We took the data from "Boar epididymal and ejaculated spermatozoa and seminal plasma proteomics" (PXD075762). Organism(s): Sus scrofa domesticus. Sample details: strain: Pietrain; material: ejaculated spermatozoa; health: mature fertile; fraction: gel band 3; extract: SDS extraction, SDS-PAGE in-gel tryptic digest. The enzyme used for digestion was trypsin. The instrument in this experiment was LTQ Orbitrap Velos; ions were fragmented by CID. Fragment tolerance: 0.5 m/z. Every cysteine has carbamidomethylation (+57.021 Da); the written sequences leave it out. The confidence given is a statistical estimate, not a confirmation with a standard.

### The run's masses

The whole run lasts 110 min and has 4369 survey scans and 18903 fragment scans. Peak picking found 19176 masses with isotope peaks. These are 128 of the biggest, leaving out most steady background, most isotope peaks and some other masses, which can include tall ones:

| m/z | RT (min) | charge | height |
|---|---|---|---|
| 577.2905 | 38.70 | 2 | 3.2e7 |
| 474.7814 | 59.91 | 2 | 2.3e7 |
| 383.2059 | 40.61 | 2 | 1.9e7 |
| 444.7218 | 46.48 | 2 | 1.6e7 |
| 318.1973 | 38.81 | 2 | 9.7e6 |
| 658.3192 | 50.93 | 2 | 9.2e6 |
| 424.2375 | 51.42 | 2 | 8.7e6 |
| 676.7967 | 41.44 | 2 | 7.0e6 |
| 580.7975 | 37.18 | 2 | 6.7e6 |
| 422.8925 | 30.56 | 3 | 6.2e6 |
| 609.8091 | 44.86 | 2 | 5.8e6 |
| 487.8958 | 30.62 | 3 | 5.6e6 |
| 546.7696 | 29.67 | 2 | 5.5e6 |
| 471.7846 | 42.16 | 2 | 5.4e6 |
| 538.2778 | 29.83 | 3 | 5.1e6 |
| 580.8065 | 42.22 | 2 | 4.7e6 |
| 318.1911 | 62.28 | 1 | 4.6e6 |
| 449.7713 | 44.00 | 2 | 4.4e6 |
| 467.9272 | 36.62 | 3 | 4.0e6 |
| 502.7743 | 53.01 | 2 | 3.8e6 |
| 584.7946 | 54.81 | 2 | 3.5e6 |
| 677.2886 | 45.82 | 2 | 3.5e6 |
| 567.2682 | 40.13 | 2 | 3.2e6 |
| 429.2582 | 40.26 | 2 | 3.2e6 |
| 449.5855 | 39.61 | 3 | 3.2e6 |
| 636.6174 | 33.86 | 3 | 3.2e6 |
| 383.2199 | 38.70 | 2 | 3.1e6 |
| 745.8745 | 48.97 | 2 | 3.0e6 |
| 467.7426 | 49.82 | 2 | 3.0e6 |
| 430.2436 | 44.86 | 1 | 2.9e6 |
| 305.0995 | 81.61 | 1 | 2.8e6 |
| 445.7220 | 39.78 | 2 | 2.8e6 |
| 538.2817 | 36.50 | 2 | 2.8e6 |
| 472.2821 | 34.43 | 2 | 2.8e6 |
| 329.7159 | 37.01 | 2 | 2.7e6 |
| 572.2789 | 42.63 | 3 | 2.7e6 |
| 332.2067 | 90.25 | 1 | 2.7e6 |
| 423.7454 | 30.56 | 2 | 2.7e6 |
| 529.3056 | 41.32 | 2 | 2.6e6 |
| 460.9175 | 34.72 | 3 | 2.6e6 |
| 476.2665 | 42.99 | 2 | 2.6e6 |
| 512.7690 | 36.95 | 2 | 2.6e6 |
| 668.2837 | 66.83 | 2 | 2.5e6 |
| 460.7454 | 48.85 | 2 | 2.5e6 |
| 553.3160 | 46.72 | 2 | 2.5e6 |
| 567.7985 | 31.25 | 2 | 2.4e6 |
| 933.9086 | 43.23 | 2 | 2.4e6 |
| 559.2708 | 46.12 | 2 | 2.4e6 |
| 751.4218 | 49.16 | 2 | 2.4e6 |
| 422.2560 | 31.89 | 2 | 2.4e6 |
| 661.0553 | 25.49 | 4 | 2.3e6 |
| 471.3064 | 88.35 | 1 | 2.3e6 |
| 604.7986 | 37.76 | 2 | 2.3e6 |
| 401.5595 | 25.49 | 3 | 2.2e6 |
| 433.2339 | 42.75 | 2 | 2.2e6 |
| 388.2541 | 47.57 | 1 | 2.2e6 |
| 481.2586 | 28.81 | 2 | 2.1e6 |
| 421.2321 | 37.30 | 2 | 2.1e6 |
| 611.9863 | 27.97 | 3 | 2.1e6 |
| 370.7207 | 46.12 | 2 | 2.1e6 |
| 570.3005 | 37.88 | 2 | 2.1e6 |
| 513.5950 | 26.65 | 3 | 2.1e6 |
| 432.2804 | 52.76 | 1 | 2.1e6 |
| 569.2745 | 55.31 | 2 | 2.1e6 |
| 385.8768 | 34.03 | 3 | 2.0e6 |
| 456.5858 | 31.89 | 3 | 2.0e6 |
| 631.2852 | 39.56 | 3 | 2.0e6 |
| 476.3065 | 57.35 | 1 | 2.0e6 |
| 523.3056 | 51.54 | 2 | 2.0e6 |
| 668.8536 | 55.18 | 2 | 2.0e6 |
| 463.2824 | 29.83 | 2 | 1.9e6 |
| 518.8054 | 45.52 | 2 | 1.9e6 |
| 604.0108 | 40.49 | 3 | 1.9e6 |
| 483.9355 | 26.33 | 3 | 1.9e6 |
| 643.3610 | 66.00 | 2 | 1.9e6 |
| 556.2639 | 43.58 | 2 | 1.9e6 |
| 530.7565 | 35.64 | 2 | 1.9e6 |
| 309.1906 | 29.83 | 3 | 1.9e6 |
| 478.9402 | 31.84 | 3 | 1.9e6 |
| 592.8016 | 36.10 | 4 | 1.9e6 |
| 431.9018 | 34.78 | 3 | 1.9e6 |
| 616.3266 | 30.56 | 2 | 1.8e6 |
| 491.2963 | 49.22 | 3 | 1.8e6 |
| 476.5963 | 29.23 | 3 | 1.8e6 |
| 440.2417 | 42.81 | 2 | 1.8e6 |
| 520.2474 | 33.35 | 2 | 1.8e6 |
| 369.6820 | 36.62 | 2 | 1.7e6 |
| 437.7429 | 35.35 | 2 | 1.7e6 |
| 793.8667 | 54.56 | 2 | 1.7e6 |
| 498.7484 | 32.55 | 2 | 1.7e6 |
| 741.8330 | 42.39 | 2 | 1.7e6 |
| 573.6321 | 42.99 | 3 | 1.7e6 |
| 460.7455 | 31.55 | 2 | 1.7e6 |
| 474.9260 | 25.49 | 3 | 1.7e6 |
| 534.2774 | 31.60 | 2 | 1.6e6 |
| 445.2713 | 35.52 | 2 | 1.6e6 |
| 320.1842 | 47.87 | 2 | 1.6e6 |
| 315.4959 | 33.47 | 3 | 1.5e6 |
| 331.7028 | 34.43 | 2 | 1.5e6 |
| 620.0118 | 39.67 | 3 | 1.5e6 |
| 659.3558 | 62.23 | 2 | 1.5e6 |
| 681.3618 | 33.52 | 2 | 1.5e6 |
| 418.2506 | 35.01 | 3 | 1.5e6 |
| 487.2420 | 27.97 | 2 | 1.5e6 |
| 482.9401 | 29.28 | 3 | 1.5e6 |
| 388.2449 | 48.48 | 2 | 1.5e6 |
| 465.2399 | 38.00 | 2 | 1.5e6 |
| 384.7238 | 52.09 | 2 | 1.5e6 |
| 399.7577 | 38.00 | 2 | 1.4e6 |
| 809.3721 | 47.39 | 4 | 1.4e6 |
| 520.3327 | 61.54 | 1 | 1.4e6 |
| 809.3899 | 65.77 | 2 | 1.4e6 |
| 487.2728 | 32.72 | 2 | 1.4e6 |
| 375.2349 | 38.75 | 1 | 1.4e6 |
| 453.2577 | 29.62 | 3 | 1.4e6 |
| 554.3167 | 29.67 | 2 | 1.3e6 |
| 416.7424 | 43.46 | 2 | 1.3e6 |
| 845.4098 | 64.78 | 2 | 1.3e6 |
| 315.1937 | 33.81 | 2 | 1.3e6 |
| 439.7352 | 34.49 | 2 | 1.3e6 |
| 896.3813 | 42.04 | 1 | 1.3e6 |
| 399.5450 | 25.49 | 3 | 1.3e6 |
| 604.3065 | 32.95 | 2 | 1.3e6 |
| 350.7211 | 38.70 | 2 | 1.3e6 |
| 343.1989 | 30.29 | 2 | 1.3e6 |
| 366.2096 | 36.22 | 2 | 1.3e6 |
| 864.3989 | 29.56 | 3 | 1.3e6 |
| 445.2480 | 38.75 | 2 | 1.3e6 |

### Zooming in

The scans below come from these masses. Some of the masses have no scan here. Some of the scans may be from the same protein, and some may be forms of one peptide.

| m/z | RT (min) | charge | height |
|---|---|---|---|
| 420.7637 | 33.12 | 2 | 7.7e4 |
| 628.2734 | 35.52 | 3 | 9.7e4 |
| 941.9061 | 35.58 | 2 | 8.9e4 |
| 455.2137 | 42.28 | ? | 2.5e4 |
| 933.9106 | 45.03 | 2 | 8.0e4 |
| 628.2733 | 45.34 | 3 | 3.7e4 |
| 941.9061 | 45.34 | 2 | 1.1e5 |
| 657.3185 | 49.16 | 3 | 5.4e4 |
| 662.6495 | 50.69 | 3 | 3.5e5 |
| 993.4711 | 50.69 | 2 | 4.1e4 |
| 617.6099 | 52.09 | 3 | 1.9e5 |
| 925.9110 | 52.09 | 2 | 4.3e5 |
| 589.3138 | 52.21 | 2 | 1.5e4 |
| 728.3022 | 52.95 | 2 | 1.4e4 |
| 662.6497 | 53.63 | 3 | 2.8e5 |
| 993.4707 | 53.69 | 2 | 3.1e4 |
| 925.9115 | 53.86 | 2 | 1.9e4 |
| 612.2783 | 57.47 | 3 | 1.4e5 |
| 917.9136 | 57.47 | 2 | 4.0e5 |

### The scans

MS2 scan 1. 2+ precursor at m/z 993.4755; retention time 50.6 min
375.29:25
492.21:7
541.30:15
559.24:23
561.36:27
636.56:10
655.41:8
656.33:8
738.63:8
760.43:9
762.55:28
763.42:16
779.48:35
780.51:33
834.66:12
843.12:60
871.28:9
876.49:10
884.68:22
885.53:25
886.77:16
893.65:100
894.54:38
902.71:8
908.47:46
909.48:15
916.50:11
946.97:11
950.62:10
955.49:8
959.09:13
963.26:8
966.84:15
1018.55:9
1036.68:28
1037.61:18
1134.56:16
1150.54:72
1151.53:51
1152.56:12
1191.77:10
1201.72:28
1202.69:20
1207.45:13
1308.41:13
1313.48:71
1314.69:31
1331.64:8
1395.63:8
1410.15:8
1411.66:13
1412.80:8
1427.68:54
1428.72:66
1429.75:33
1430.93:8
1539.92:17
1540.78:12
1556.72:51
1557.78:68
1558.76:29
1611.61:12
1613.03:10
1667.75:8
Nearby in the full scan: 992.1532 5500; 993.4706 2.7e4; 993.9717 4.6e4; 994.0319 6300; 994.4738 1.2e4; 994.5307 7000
Likeliest peptide: SITKENYNQEW[+31.9898]WSLR - likely, 80%; SITKENYNQEWW[+31.9898]SLR - long shot, 5%
Too few site-determining ions to place the modification firmly.
Protein: Angiotensin-converting enzyme (ACE, F1RRW5)
Assignments for the leading candidate: 375.29 = y3+, 561.36 = y4+, 779.48 = y5+, 908.47 = y6+, 1036.68 = y7+, 1150.54 = y8+, 1313.48 = y9+, 1427.68 = y10+, 1556.72 = y11+, 843.12 = y12++, 893.65 = y13++, 559.24 = b5+, 1611.61 = b12+, 1018.55 = y7-H2O+, 1667.75 = y12-NH3+, 541.30 = b5-H2O+, 655.41 = b6-H2O+, 656.33 = b6-NH3+, 909.48 = y6+ M+1, 1037.61 = y7+ M+1, 1151.53 = y8+ M+1

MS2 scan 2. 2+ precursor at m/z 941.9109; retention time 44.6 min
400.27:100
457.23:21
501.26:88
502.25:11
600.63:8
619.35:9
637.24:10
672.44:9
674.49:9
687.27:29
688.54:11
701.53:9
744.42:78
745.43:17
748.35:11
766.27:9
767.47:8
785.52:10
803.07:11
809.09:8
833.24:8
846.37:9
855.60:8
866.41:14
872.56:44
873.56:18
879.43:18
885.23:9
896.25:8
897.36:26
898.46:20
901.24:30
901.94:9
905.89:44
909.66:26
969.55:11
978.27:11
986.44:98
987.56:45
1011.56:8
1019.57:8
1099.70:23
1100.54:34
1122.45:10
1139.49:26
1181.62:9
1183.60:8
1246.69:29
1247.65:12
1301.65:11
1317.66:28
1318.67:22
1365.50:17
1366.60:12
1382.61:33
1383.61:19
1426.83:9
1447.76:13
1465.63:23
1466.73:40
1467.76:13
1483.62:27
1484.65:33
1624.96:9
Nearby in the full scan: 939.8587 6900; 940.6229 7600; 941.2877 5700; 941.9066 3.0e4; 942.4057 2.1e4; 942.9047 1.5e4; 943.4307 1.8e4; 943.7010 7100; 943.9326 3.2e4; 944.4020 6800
Likeliest peptide: M[+31.9898]DASEAM[+15.9949]INQGWTPQR - likely, 80%; another sequence or form - long shot, 20%
Protein: Angiotensin-converting enzyme (ACE, F1RRW5), if the peptide is right
Assignments: 400.27 = y3+, 501.26 = y4+, 687.27 = y5+, 744.42 = y6+, 872.56 = y7+, 986.44 = y8+, 1099.70 = y9+, 1246.69 = y10+, 1317.66 = y11+, 803.07 = y14++, 637.24 = b6+, 897.36 = b8+, 1011.56 = b9+, 1139.49 = b10+, 1382.61 = b12+, 1483.62 = b13+, 855.60 = y7-NH3+, 766.27 = b7-H2O+, 879.43 = b8-H2O+, 1122.45 = b10-NH3+, 1365.50 = b12-NH3+, 1465.63 = b13-H2O+, 502.25 = y4+ M+1, 745.43 = y6+ M+1, 873.56 = y7+ M+1, 987.56 = y8+ M+1, 1247.65 = y10+ M+1, 1318.67 = y11+ M+1, 1366.60 = b12-NH3+ M+1, 1383.61 = b12+ M+1

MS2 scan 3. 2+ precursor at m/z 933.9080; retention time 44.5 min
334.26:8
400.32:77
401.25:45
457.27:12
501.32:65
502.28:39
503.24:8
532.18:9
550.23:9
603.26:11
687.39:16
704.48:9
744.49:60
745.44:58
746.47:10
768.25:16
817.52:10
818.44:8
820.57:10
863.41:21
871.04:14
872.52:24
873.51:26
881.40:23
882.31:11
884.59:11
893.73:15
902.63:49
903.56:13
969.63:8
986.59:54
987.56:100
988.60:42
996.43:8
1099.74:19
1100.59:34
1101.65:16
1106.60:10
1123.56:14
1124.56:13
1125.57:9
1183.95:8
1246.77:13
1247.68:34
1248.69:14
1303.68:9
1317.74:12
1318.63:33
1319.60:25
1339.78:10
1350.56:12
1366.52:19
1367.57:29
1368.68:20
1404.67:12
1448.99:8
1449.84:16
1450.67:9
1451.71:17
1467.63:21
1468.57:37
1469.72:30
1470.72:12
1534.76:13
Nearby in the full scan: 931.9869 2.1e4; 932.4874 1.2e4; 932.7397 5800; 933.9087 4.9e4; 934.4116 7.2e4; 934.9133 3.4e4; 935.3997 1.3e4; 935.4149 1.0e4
Likeliest peptide: M[+15.9949]DASEAM[+15.9949]INQGWTPQR - near certain, 99%
Protein: Angiotensin-converting enzyme (ACE, F1RRW5)
Assignments: 400.32 = y3+, 501.32 = y4+, 687.39 = y5+, 744.49 = y6+, 872.52 = y7+, 986.59 = y8+, 1099.74 = y9+, 1246.77 = y10+, 1317.74 = y11+, 334.26 = b3+, 550.23 = b5+, 768.25 = b7+, 881.40 = b8+, 1123.56 = b10+, 1366.52 = b12+, 1467.63 = b13+, 532.18 = b5-H2O+, 603.26 = b6-H2O+, 863.41 = b8-H2O+, 882.31 = b8+ M+1

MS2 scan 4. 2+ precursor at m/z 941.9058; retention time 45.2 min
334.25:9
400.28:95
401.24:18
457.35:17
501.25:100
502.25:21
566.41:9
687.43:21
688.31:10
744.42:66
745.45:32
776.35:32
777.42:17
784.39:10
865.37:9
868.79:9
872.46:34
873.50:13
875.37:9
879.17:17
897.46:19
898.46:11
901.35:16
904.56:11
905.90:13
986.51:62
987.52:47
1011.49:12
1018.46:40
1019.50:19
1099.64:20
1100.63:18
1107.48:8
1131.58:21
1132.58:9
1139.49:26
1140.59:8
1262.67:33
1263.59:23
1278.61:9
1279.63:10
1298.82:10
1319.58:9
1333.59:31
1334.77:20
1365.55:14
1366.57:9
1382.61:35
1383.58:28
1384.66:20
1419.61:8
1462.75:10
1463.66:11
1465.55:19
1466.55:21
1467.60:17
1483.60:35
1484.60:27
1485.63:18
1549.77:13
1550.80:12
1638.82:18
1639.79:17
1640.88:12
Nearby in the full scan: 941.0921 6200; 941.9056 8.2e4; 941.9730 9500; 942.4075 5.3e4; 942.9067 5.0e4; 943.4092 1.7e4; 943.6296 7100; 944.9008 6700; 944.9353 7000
Compared with scan 3, this peptide measures about 16.00 Da heavier. Recurring here: scan 3's b3+, y3+, y4+, y5+, y6+, y7+, y8+ and y9+. Moved by the same mass: scan 3's b7+ to 784.39, b8+ to 897.46, b10+ to 1139.49, b12+ to 1382.61, b13+ to 1483.60.
Likeliest peptide: M[+15.9949]DASEAM[+31.9898]INQGWTPQR - very likely, 90%
Protein: Angiotensin-converting enzyme (ACE, F1RRW5)
Assignments: 400.28 = y3+, 501.25 = y4+, 687.43 = y5+, 744.42 = y6+, 872.46 = y7+, 986.51 = y8+, 1099.64 = y9+, 1262.67 = y10+, 1333.59 = y11+, 1462.75 = y12+, 1549.77 = y13+, 334.25 = b3+, 784.39 = b7+, 897.46 = b8+, 1011.49 = b9+, 1139.49 = b10+, 1382.61 = b12+, 1483.60 = b13+, 1365.55 = b12-NH3+, 1465.55 = b13-H2O+, 1466.55 = b13-NH3+, 401.24 = y3+ M+1, 502.25 = y4+ M+1, 688.31 = y5+ M+1, 745.45 = y6+ M+1, 873.50 = y7+ M+1, 898.46 = b8+ M+1, 987.52 = y8+ M+1, 1140.59 = b10+ M+1, 1263.59 = y10+ M+1, 1334.77 = y11+ M+1, 1366.57 = b12-NH3+ M+1, 1383.58 = b12+ M+1, 1463.66 = y12+ M+1, 1467.60 = b13-NH3+ M+1, 1484.60 = b13+ M+1, 1550.80 = y13+ M+1

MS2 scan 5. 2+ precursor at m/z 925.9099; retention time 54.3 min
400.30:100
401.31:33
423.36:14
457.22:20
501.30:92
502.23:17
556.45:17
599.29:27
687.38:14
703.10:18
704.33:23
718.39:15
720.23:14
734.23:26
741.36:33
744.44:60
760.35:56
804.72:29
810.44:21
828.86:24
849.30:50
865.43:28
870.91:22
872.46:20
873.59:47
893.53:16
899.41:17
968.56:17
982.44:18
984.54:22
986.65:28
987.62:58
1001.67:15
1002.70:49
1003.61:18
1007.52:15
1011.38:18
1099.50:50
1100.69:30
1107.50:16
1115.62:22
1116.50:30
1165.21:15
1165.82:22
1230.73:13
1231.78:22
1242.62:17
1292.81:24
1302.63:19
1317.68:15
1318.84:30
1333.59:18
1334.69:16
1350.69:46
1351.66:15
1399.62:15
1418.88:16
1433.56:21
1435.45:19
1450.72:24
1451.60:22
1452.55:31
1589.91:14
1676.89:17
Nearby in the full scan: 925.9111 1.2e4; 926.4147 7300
Relative to scan 3, the neutral mass is about 16.00 Da lighter. Recurring here: scan 3's y3+, y4+, y5+, y6+, y7+, y8+, y9+ and y11+. Shifted by that mass: that scan's b8+ to 865.43, b10+ to 1107.50, b12+ to 1350.69.
Likeliest peptide: MDASEAM[+15.9949]INQGWTPQR - likely, 65%; M[+15.9949]DASEAMINQGWTPQR - long shot, 30%
Too few site-determining ions to place the modification firmly.
Protein: Angiotensin-converting enzyme (ACE, F1RRW5)
Assignments for the leading candidate: 400.30 = y3+, 501.30 = y4+, 687.38 = y5+, 744.44 = y6+, 872.46 = y7+, 986.65 = y8+, 1099.50 = y9+, 1317.68 = y11+, 865.43 = b8+, 1107.50 = b10+, 1350.69 = b12+, 1676.89 = b15+, 968.56 = y8-H2O+, 734.23 = b7-H2O+, 1333.59 = b12-NH3+, 1433.56 = b13-H2O+, 401.31 = y3+ M+1, 502.23 = y4+ M+1, 1100.69 = y9+ M+1, 1334.69 = b12-NH3+ M+1, 1351.66 = b12+ M+1

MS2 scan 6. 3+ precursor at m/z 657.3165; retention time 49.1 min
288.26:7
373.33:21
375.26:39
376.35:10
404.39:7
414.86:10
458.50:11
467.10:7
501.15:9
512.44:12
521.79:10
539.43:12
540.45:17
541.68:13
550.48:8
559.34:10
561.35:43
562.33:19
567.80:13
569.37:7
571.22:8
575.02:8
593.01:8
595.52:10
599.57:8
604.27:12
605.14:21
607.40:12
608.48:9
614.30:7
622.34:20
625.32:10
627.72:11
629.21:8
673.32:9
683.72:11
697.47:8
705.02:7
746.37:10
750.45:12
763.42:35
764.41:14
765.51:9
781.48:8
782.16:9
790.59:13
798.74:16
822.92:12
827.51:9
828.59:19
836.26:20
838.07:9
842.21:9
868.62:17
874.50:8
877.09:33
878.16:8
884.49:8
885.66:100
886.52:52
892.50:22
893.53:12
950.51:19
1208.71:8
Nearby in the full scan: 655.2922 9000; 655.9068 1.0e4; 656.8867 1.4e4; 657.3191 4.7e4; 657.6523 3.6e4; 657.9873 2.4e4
Likeliest peptide: SITKENYNQEW[+15.9949]WSLR - very likely, 85%; another sequence or form - long shot, 15%
Protein: Angiotensin-converting enzyme (ACE, F1RRW5)
Assignments: 288.26 = y2+, 375.26 = y3+, 561.35 = y4+, 763.42 = y5+, 892.50 = y6+, 567.80 = y8++, 885.66 = y13++, 559.34 = b5+, 673.32 = b6+, 950.51 = b8+, 604.27 = b10++, 798.74 = b12++, 842.21 = b13++, 746.37 = y5-NH3+, 874.50 = y6-H2O+, 595.52 = b10-H2O++, 376.35 = y3+ M+1, 562.33 = y4+ M+1, 764.41 = y5+ M+1, 893.53 = y6+ M+1

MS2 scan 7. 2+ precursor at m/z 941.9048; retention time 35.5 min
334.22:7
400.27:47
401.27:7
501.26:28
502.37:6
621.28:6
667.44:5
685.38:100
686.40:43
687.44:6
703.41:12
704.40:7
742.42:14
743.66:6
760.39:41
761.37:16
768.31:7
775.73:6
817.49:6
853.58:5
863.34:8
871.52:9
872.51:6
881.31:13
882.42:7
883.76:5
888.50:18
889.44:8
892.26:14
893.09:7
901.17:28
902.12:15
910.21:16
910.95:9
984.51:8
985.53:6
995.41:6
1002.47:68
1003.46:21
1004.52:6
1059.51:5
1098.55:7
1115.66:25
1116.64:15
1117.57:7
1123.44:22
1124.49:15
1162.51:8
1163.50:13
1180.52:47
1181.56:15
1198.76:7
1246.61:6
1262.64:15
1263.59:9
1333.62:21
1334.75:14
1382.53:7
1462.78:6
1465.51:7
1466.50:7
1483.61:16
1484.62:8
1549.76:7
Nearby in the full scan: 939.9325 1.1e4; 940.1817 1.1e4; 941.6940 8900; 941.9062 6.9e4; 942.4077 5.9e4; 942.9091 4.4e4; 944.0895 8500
Same precursor as scan 4, but 10 min earlier. A modification may sit on another residue here, which would move the fragments between the two sites. The peaks in common include scan 4's b12+, b13+, y3+ and y4+.
Likeliest peptide: MDASEAM[+31.9898]INQGW[+15.9949]TPQR - very likely, 90%
Protein: Angiotensin-converting enzyme (ACE, F1RRW5)
Assignments: 400.27 = y3+, 501.26 = y4+, 703.41 = y5+, 760.39 = y6+, 888.50 = y7+, 1002.47 = y8+, 1115.66 = y9+, 768.31 = b7+, 881.31 = b8+, 995.41 = b9+, 1123.44 = b10+, 1180.52 = b11+, 1382.53 = b12+, 1483.61 = b13+, 685.38 = y5-H2O+, 742.42 = y6-H2O+, 871.52 = y7-NH3+, 984.51 = y8-H2O+, 1098.55 = y9-NH3+, 863.34 = b8-H2O+, 1162.51 = b11-H2O+, 1163.50 = b11-NH3+, 1465.51 = b13-H2O+, 401.27 = y3+ M+1, 502.37 = y4+ M+1, 686.40 = y5-H2O+ M+1, 704.40 = y5+ M+1, 761.37 = y6+ M+1, 872.51 = y7-NH3+ M+1, 882.42 = b8+ M+1, 889.44 = y7+ M+1, 1003.46 = y8+ M+1, 1116.64 = y9+ M+1, 1124.49 = b10+ M+1, 1181.56 = b11+ M+1, 1484.62 = b13+ M+1

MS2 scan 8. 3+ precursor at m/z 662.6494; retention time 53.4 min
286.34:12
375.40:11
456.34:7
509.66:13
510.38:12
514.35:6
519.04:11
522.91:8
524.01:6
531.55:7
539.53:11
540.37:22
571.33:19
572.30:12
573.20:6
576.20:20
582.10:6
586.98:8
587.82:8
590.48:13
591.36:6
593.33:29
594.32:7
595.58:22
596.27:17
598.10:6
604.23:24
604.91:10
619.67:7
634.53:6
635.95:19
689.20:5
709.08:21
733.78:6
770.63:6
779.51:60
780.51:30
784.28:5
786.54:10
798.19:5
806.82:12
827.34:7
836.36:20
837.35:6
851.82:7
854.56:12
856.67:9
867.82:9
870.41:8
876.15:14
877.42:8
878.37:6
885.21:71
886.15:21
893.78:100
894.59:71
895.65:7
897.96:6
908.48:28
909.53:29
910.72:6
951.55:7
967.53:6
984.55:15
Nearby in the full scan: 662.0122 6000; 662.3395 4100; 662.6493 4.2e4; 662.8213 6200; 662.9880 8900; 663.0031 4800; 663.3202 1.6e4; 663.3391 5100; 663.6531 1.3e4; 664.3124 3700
Against scan 6, the neutral mass is about 16.00 Da heavier. Recurring here: scan 6's b10++ and y3+. Moved by the same mass, divided by the ion's charge: scan 6's b12++ to 806.82, y5+ to 779.51, y6+ to 908.48, y13++ to 893.78.
Likeliest peptide: SITKENYNQEWW[+31.9898]SLR - very likely, 85%; another sequence or form - long shot, 15%
Protein: Angiotensin-converting enzyme (ACE, F1RRW5)
Assignments: 375.40 = y3+, 593.33 = y4+, 779.51 = y5+, 908.48 = y6+, 519.04 = y7++, 893.78 = y13++, 836.36 = b7+, 604.23 = b10++, 806.82 = b12++, 576.20 = y8++ or y4-NH3+, 594.32 = y4+ M+1, 780.51 = y5+ M+1, 837.35 = b7+ M+1

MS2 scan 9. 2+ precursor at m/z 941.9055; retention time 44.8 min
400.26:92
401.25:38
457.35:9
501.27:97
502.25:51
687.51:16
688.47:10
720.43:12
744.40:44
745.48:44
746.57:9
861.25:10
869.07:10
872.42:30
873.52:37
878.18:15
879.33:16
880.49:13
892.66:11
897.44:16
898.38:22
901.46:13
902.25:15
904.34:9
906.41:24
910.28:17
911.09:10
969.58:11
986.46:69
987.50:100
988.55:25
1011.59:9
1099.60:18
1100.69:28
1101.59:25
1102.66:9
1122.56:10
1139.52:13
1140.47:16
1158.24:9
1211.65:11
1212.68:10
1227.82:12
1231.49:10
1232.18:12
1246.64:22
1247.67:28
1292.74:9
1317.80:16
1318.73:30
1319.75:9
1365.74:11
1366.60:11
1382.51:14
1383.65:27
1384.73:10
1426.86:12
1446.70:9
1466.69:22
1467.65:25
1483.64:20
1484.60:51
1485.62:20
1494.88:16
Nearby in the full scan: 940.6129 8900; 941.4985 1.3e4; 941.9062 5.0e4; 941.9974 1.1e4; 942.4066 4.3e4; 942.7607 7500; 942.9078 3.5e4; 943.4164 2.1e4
Same precursor as scan 4 and at about the same time. A modification may sit on another residue here, which would move the fragments between the two sites. Shared peaks include scan 4's b13+, y3+, y4+, y5+, y6+, y7+, y8+ and y9+.
Likeliest peptide: M[+31.9898]DASEAM[+15.9949]INQGWTPQR - very likely, 85%; another sequence or form - long shot, 15%
Protein: Angiotensin-converting enzyme (ACE, F1RRW5)
Assignments: 400.26 = y3+, 501.27 = y4+, 687.51 = y5+, 744.40 = y6+, 872.42 = y7+, 986.46 = y8+, 1099.60 = y9+, 1246.64 = y10+, 1317.80 = y11+, 1446.70 = y12+, 897.44 = b8+, 1139.52 = b10+, 1382.51 = b12+, 1483.64 = b13+, 879.33 = b8-H2O+

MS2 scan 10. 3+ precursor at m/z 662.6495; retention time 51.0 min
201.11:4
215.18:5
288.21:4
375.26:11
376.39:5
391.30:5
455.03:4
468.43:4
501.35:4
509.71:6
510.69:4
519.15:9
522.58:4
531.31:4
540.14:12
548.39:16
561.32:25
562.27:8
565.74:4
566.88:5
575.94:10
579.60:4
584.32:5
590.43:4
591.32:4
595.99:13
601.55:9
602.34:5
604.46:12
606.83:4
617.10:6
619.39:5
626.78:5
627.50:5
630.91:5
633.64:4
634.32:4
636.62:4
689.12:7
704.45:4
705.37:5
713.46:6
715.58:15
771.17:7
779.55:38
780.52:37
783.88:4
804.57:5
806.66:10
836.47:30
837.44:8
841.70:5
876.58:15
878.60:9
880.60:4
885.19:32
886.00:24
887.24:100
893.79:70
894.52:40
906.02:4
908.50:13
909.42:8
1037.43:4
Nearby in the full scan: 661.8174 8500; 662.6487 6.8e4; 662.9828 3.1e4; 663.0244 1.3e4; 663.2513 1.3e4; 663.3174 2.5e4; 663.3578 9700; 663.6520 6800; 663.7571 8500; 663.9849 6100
The same precursor as scan 8, but 2 min earlier. A modification may sit on another residue here, which would move the fragments between the two sites. Recurring here: that scan's b7+, b10++, b12++, y3+, y5+, y6+, y7++ and y13++.
Likeliest peptide: SITKENYNQEW[+31.9898]WSLR - very likely, 90%
Protein: Angiotensin-converting enzyme (ACE, F1RRW5)
Assignments: 288.21 = y2+, 375.26 = y3+, 561.32 = y4+, 779.55 = y5+, 908.50 = y6+, 519.15 = y7++, 575.94 = y8++, 893.79 = y13++, 201.11 = b2+, 836.47 = b7+, 540.14 = b9++, 604.46 = b10++, 713.46 = b11++, 806.66 = b12++, 562.27 = y4+ M+1, 837.44 = b7+ M+1, 909.42 = y6+ M+1

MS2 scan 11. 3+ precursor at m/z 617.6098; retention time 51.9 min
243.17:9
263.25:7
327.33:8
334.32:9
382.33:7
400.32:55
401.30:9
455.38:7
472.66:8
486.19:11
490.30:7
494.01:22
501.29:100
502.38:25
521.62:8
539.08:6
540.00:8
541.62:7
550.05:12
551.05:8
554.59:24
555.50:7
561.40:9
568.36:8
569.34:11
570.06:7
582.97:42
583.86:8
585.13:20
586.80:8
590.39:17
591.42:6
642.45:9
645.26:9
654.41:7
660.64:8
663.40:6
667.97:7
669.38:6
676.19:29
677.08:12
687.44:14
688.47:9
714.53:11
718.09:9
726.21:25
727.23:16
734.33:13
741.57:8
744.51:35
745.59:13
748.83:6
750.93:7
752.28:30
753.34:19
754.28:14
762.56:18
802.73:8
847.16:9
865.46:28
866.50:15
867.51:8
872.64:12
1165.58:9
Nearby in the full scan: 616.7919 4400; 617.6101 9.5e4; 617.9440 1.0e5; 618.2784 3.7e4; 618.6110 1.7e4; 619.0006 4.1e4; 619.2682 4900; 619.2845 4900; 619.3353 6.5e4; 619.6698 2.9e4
Against scan 3, this peptide measures about 15.99 Da lighter. Shared peaks include scan 3's b3+, y3+, y4+, y5+, y6+ and y7+. Shifted by that mass: scan 3's b7+ to 752.28, b8+ to 865.46.
Likeliest peptide: M[+15.9949]DASEAMINQGWTPQR - very likely, 90%; MDASEAM[+15.9949]INQGWTPQR - long shot, 5%
Too few site-determining ions to place the modification firmly.
Protein: Angiotensin-converting enzyme (ACE, F1RRW5)
Assignments for the leading candidate: 400.32 = y3+, 501.29 = y4+, 687.44 = y5+, 744.51 = y6+, 872.64 = y7+, 494.01 = y8++, 263.25 = b2+, 334.32 = b3+, 752.28 = b7+, 865.46 = b8+, 490.30 = b9++, 554.59 = b10++, 582.97 = b11++, 676.19 = b12++, 382.33 = y3-H2O+, 669.38 = y5-H2O+, 734.33 = b7-H2O+, 401.30 = y3+ M+1, 502.38 = y4+ M+1, 745.59 = y6+ M+1, 866.50 = b8+ M+1

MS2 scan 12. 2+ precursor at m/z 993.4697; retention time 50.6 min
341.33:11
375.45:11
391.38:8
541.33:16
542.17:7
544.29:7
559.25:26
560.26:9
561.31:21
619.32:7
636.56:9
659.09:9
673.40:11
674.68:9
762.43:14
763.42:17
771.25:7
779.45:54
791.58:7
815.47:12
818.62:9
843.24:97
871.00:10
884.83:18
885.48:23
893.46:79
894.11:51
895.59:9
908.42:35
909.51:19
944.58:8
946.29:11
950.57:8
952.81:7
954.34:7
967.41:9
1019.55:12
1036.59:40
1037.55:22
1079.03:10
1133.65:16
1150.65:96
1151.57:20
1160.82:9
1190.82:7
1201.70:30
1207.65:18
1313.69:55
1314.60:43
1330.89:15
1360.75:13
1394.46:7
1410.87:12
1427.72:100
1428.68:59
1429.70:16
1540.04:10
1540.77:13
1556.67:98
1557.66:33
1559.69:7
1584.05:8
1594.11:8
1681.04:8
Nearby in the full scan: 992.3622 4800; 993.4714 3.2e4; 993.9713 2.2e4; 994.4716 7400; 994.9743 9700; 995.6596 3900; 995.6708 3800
The same neutral mass as scan 8, at another charge, but 3 min earlier. A modification may sit on another residue here, which would move the fragments between the two sites. Recurring here: scan 8's y3+, y5+, y6+ and y13++.
Likeliest peptide: SITKENYNQEW[+31.9898]WSLR - very likely, 85%; another sequence or form - long shot, 15%
Protein: Angiotensin-converting enzyme (ACE, F1RRW5)
Assignments: 375.45 = y3+, 561.31 = y4+, 779.45 = y5+, 908.42 = y6+, 1036.59 = y7+, 1150.65 = y8+, 1313.69 = y9+, 1427.72 = y10+, 1556.67 = y11+, 843.24 = y12++, 893.46 = y13++, 559.25 = b5+, 673.40 = b6+, 950.57 = b8+, 1207.65 = b10+, 544.29 = y4-NH3+, 762.43 = y5-NH3+, 1019.55 = y7-NH3+, 1133.65 = y8-NH3+, 541.33 = b5-H2O+, 542.17 = b5-H2O+ M+1, 560.26 = b5+ M+1, 909.51 = y6+ M+1, 1037.55 = y7+ M+1, 1151.57 = y8+ M+1, 1314.60 = y9+ M+1, 1428.68 = y10+ M+1, 1557.66 = y11+ M+1

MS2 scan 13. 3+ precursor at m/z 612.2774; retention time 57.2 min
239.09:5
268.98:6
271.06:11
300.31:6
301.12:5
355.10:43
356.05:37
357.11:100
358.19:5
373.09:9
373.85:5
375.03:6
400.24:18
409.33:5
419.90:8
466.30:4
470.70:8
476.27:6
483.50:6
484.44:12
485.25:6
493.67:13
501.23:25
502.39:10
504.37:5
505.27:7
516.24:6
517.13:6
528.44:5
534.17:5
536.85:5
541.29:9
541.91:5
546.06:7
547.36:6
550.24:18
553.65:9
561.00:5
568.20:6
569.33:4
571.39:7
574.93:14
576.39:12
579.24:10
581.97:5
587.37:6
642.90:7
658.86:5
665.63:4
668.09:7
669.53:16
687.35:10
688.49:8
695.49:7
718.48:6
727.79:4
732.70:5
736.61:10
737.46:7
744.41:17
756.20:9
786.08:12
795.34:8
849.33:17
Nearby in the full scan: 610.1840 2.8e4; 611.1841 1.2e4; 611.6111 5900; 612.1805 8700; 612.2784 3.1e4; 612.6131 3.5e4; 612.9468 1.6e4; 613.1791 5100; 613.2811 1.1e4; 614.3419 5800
Compared with scan 11, this peptide measures about 16.00 Da lighter. Recurring here: scan 11's y3+, y4+, y5+, y6+ and y8++. Shifted by that mass, divided by the ion's charge: scan 11's b8+ to 849.33, b11++ to 574.93.
Likeliest peptide: MDASEAMINQGWTPQR - near certain, 99%
Protein: Angiotensin-converting enzyme (ACE, F1RRW5)
Assignments: 400.24 = y3+, 501.23 = y4+, 687.35 = y5+, 744.41 = y6+, 493.67 = y8++, 550.24 = y9++, 795.34 = y14++, 534.17 = b5+, 849.33 = b8+, 574.93 = b11++, 541.29 = y9-H2O++, 786.08 = y14-H2O++, 502.39 = y4+ M+1

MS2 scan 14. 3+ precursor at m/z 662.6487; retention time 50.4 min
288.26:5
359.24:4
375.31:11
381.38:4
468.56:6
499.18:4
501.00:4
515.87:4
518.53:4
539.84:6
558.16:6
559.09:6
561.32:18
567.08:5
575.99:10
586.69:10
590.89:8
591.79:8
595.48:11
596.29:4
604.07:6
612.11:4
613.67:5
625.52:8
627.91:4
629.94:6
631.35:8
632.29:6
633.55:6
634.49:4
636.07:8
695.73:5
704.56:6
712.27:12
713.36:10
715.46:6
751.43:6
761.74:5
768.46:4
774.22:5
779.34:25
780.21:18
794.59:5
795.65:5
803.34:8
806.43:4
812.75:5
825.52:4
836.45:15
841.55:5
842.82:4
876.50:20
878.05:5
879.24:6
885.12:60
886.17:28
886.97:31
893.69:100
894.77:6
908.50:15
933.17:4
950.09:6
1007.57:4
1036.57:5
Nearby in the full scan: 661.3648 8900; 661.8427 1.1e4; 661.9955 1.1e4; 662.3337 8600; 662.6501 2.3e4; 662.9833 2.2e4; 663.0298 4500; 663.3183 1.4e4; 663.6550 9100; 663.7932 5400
Same neutral mass as scan 12, in a different charge state and at about the same time. The peaks in common include scan 12's y3+, y4+, y6+, y7+ and y13++.
Likeliest peptide: SITKENYNQEW[+31.9898]WSLR - very likely, 90%
Protein: Angiotensin-converting enzyme (ACE, F1RRW5)
Assignments: 288.26 = y2+, 375.31 = y3+, 561.32 = y4+, 908.50 = y6+, 1036.57 = y7+, 575.99 = y8++, 893.69 = y13++, 950.09 = y14++, 836.45 = b7+, 539.84 = b9++, 806.43 = b12++, 595.48 = b10-H2O++, 779.34 = y5+ or y11++

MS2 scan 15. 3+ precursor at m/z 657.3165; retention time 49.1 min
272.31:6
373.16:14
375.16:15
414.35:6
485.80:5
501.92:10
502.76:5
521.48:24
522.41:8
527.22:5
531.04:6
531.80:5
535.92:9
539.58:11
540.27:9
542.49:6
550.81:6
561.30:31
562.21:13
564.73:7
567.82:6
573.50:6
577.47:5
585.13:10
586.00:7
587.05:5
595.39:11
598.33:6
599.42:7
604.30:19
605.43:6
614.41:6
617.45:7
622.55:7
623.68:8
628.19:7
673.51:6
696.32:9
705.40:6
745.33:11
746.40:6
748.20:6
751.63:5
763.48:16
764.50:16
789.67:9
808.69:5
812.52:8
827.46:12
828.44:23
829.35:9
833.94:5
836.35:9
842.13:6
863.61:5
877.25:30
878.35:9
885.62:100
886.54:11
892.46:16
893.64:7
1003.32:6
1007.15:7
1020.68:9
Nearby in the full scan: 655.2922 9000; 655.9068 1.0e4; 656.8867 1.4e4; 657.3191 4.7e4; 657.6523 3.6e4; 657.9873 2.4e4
Same precursor as scan 6 and at about the same time. Recurring here: scan 6's b10++, b13++, y3+, y4+, y5+, y6+, y8++ and y13++.
Likeliest peptide: SITKENYNQEW[+15.9949]WSLR - very likely, 85%; another sequence or form - long shot, 15%
Protein: Angiotensin-converting enzyme (ACE, F1RRW5)
Assignments: 375.16 = y3+, 561.30 = y4+, 763.48 = y5+, 892.46 = y6+, 1020.68 = y7+, 567.82 = y8++, 885.62 = y13++, 673.51 = b6+, 836.35 = b7+, 604.30 = b10++, 705.40 = b11++, 842.13 = b13++, 745.33 = y5-H2O+, 501.92 = y7-H2O++, 595.39 = b10-H2O++, 696.32 = b11-H2O++, 562.21 = y4+ M+1, 893.64 = y6+ M+1

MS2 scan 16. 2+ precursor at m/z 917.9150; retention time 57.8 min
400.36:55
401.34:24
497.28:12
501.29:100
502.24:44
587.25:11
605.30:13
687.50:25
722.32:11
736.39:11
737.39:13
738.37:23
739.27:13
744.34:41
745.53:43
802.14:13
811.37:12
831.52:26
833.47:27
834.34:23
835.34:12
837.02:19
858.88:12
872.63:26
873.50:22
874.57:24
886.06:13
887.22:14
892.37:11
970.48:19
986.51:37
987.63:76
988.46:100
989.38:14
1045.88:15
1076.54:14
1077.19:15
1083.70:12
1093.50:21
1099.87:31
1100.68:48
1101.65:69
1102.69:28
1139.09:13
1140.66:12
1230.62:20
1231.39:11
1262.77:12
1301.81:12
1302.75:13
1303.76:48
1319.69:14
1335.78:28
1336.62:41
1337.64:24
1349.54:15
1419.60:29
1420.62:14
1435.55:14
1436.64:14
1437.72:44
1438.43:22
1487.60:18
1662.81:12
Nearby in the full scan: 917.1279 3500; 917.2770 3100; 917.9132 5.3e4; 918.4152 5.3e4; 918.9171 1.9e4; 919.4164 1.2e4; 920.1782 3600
Same neutral mass as scan 13, at another charge. Shared peaks include scan 13's y3+, y4+, y5+ and y6+.
Likeliest peptide: MDASEAMINQGWTPQR - near certain, 99%
Protein: Angiotensin-converting enzyme (ACE, F1RRW5)
Assignments: 400.36 = y3+, 501.29 = y4+, 687.50 = y5+, 744.34 = y6+, 872.63 = y7+, 986.51 = y8+, 1099.87 = y9+, 1230.62 = y10+, 1301.81 = y11+, 605.30 = b6+, 736.39 = b7+, 1435.55 = b13+, 587.25 = b6-H2O+, 831.52 = b8-H2O+, 502.24 = y4+ M+1, 1436.64 = b13+ M+1

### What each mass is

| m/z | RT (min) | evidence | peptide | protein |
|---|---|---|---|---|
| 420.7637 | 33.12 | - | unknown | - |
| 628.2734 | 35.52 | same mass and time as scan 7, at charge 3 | MDASEAM[+31.9898]INQGW[+15.9949]TPQR | ACE |
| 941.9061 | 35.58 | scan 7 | MDASEAM[+31.9898]INQGW[+15.9949]TPQR | ACE |
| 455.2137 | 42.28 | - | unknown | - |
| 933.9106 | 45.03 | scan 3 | M[+15.9949]DASEAM[+15.9949]INQGWTPQR | ACE |
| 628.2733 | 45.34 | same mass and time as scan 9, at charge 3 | M[+31.9898]DASEAM[+15.9949]INQGWTPQR | ACE |
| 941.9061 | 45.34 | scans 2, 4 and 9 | M[+15.9949]DASEAM[+31.9898]INQGWTPQR | ACE |
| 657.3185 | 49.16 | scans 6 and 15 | SITKENYNQEW[+15.9949]WSLR | ACE |
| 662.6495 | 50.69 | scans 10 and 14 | SITKENYNQEW[+31.9898]WSLR | ACE |
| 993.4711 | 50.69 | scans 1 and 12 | SITKENYNQEW[+31.9898]WSLR | ACE |
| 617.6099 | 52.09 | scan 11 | M[+15.9949]DASEAMINQGWTPQR (site uncertain) | ACE |
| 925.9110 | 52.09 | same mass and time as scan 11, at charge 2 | M[+15.9949]DASEAMINQGWTPQR (site uncertain) | ACE |
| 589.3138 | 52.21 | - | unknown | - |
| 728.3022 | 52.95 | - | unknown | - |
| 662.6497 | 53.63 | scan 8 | SITKENYNQEWW[+31.9898]SLR | ACE |
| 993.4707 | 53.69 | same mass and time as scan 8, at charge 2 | SITKENYNQEWW[+31.9898]SLR | ACE |
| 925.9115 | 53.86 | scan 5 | MDASEAM[+15.9949]INQGWTPQR (site uncertain) | ACE |
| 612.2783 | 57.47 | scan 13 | MDASEAMINQGWTPQR | ACE |
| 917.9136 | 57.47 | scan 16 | MDASEAMINQGWTPQR | ACE |

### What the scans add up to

- Scans 1, 3, 4, 5, 6, 7, 8, 9, 10, 11, 12, 13, 14, 15 and 16: 2 peptides of Angiotensin-converting enzyme (ACE, F1RRW5). These scans cover residues 907-922 and 1083-1097 of its 1309 residues. Scan 2 may belong here too.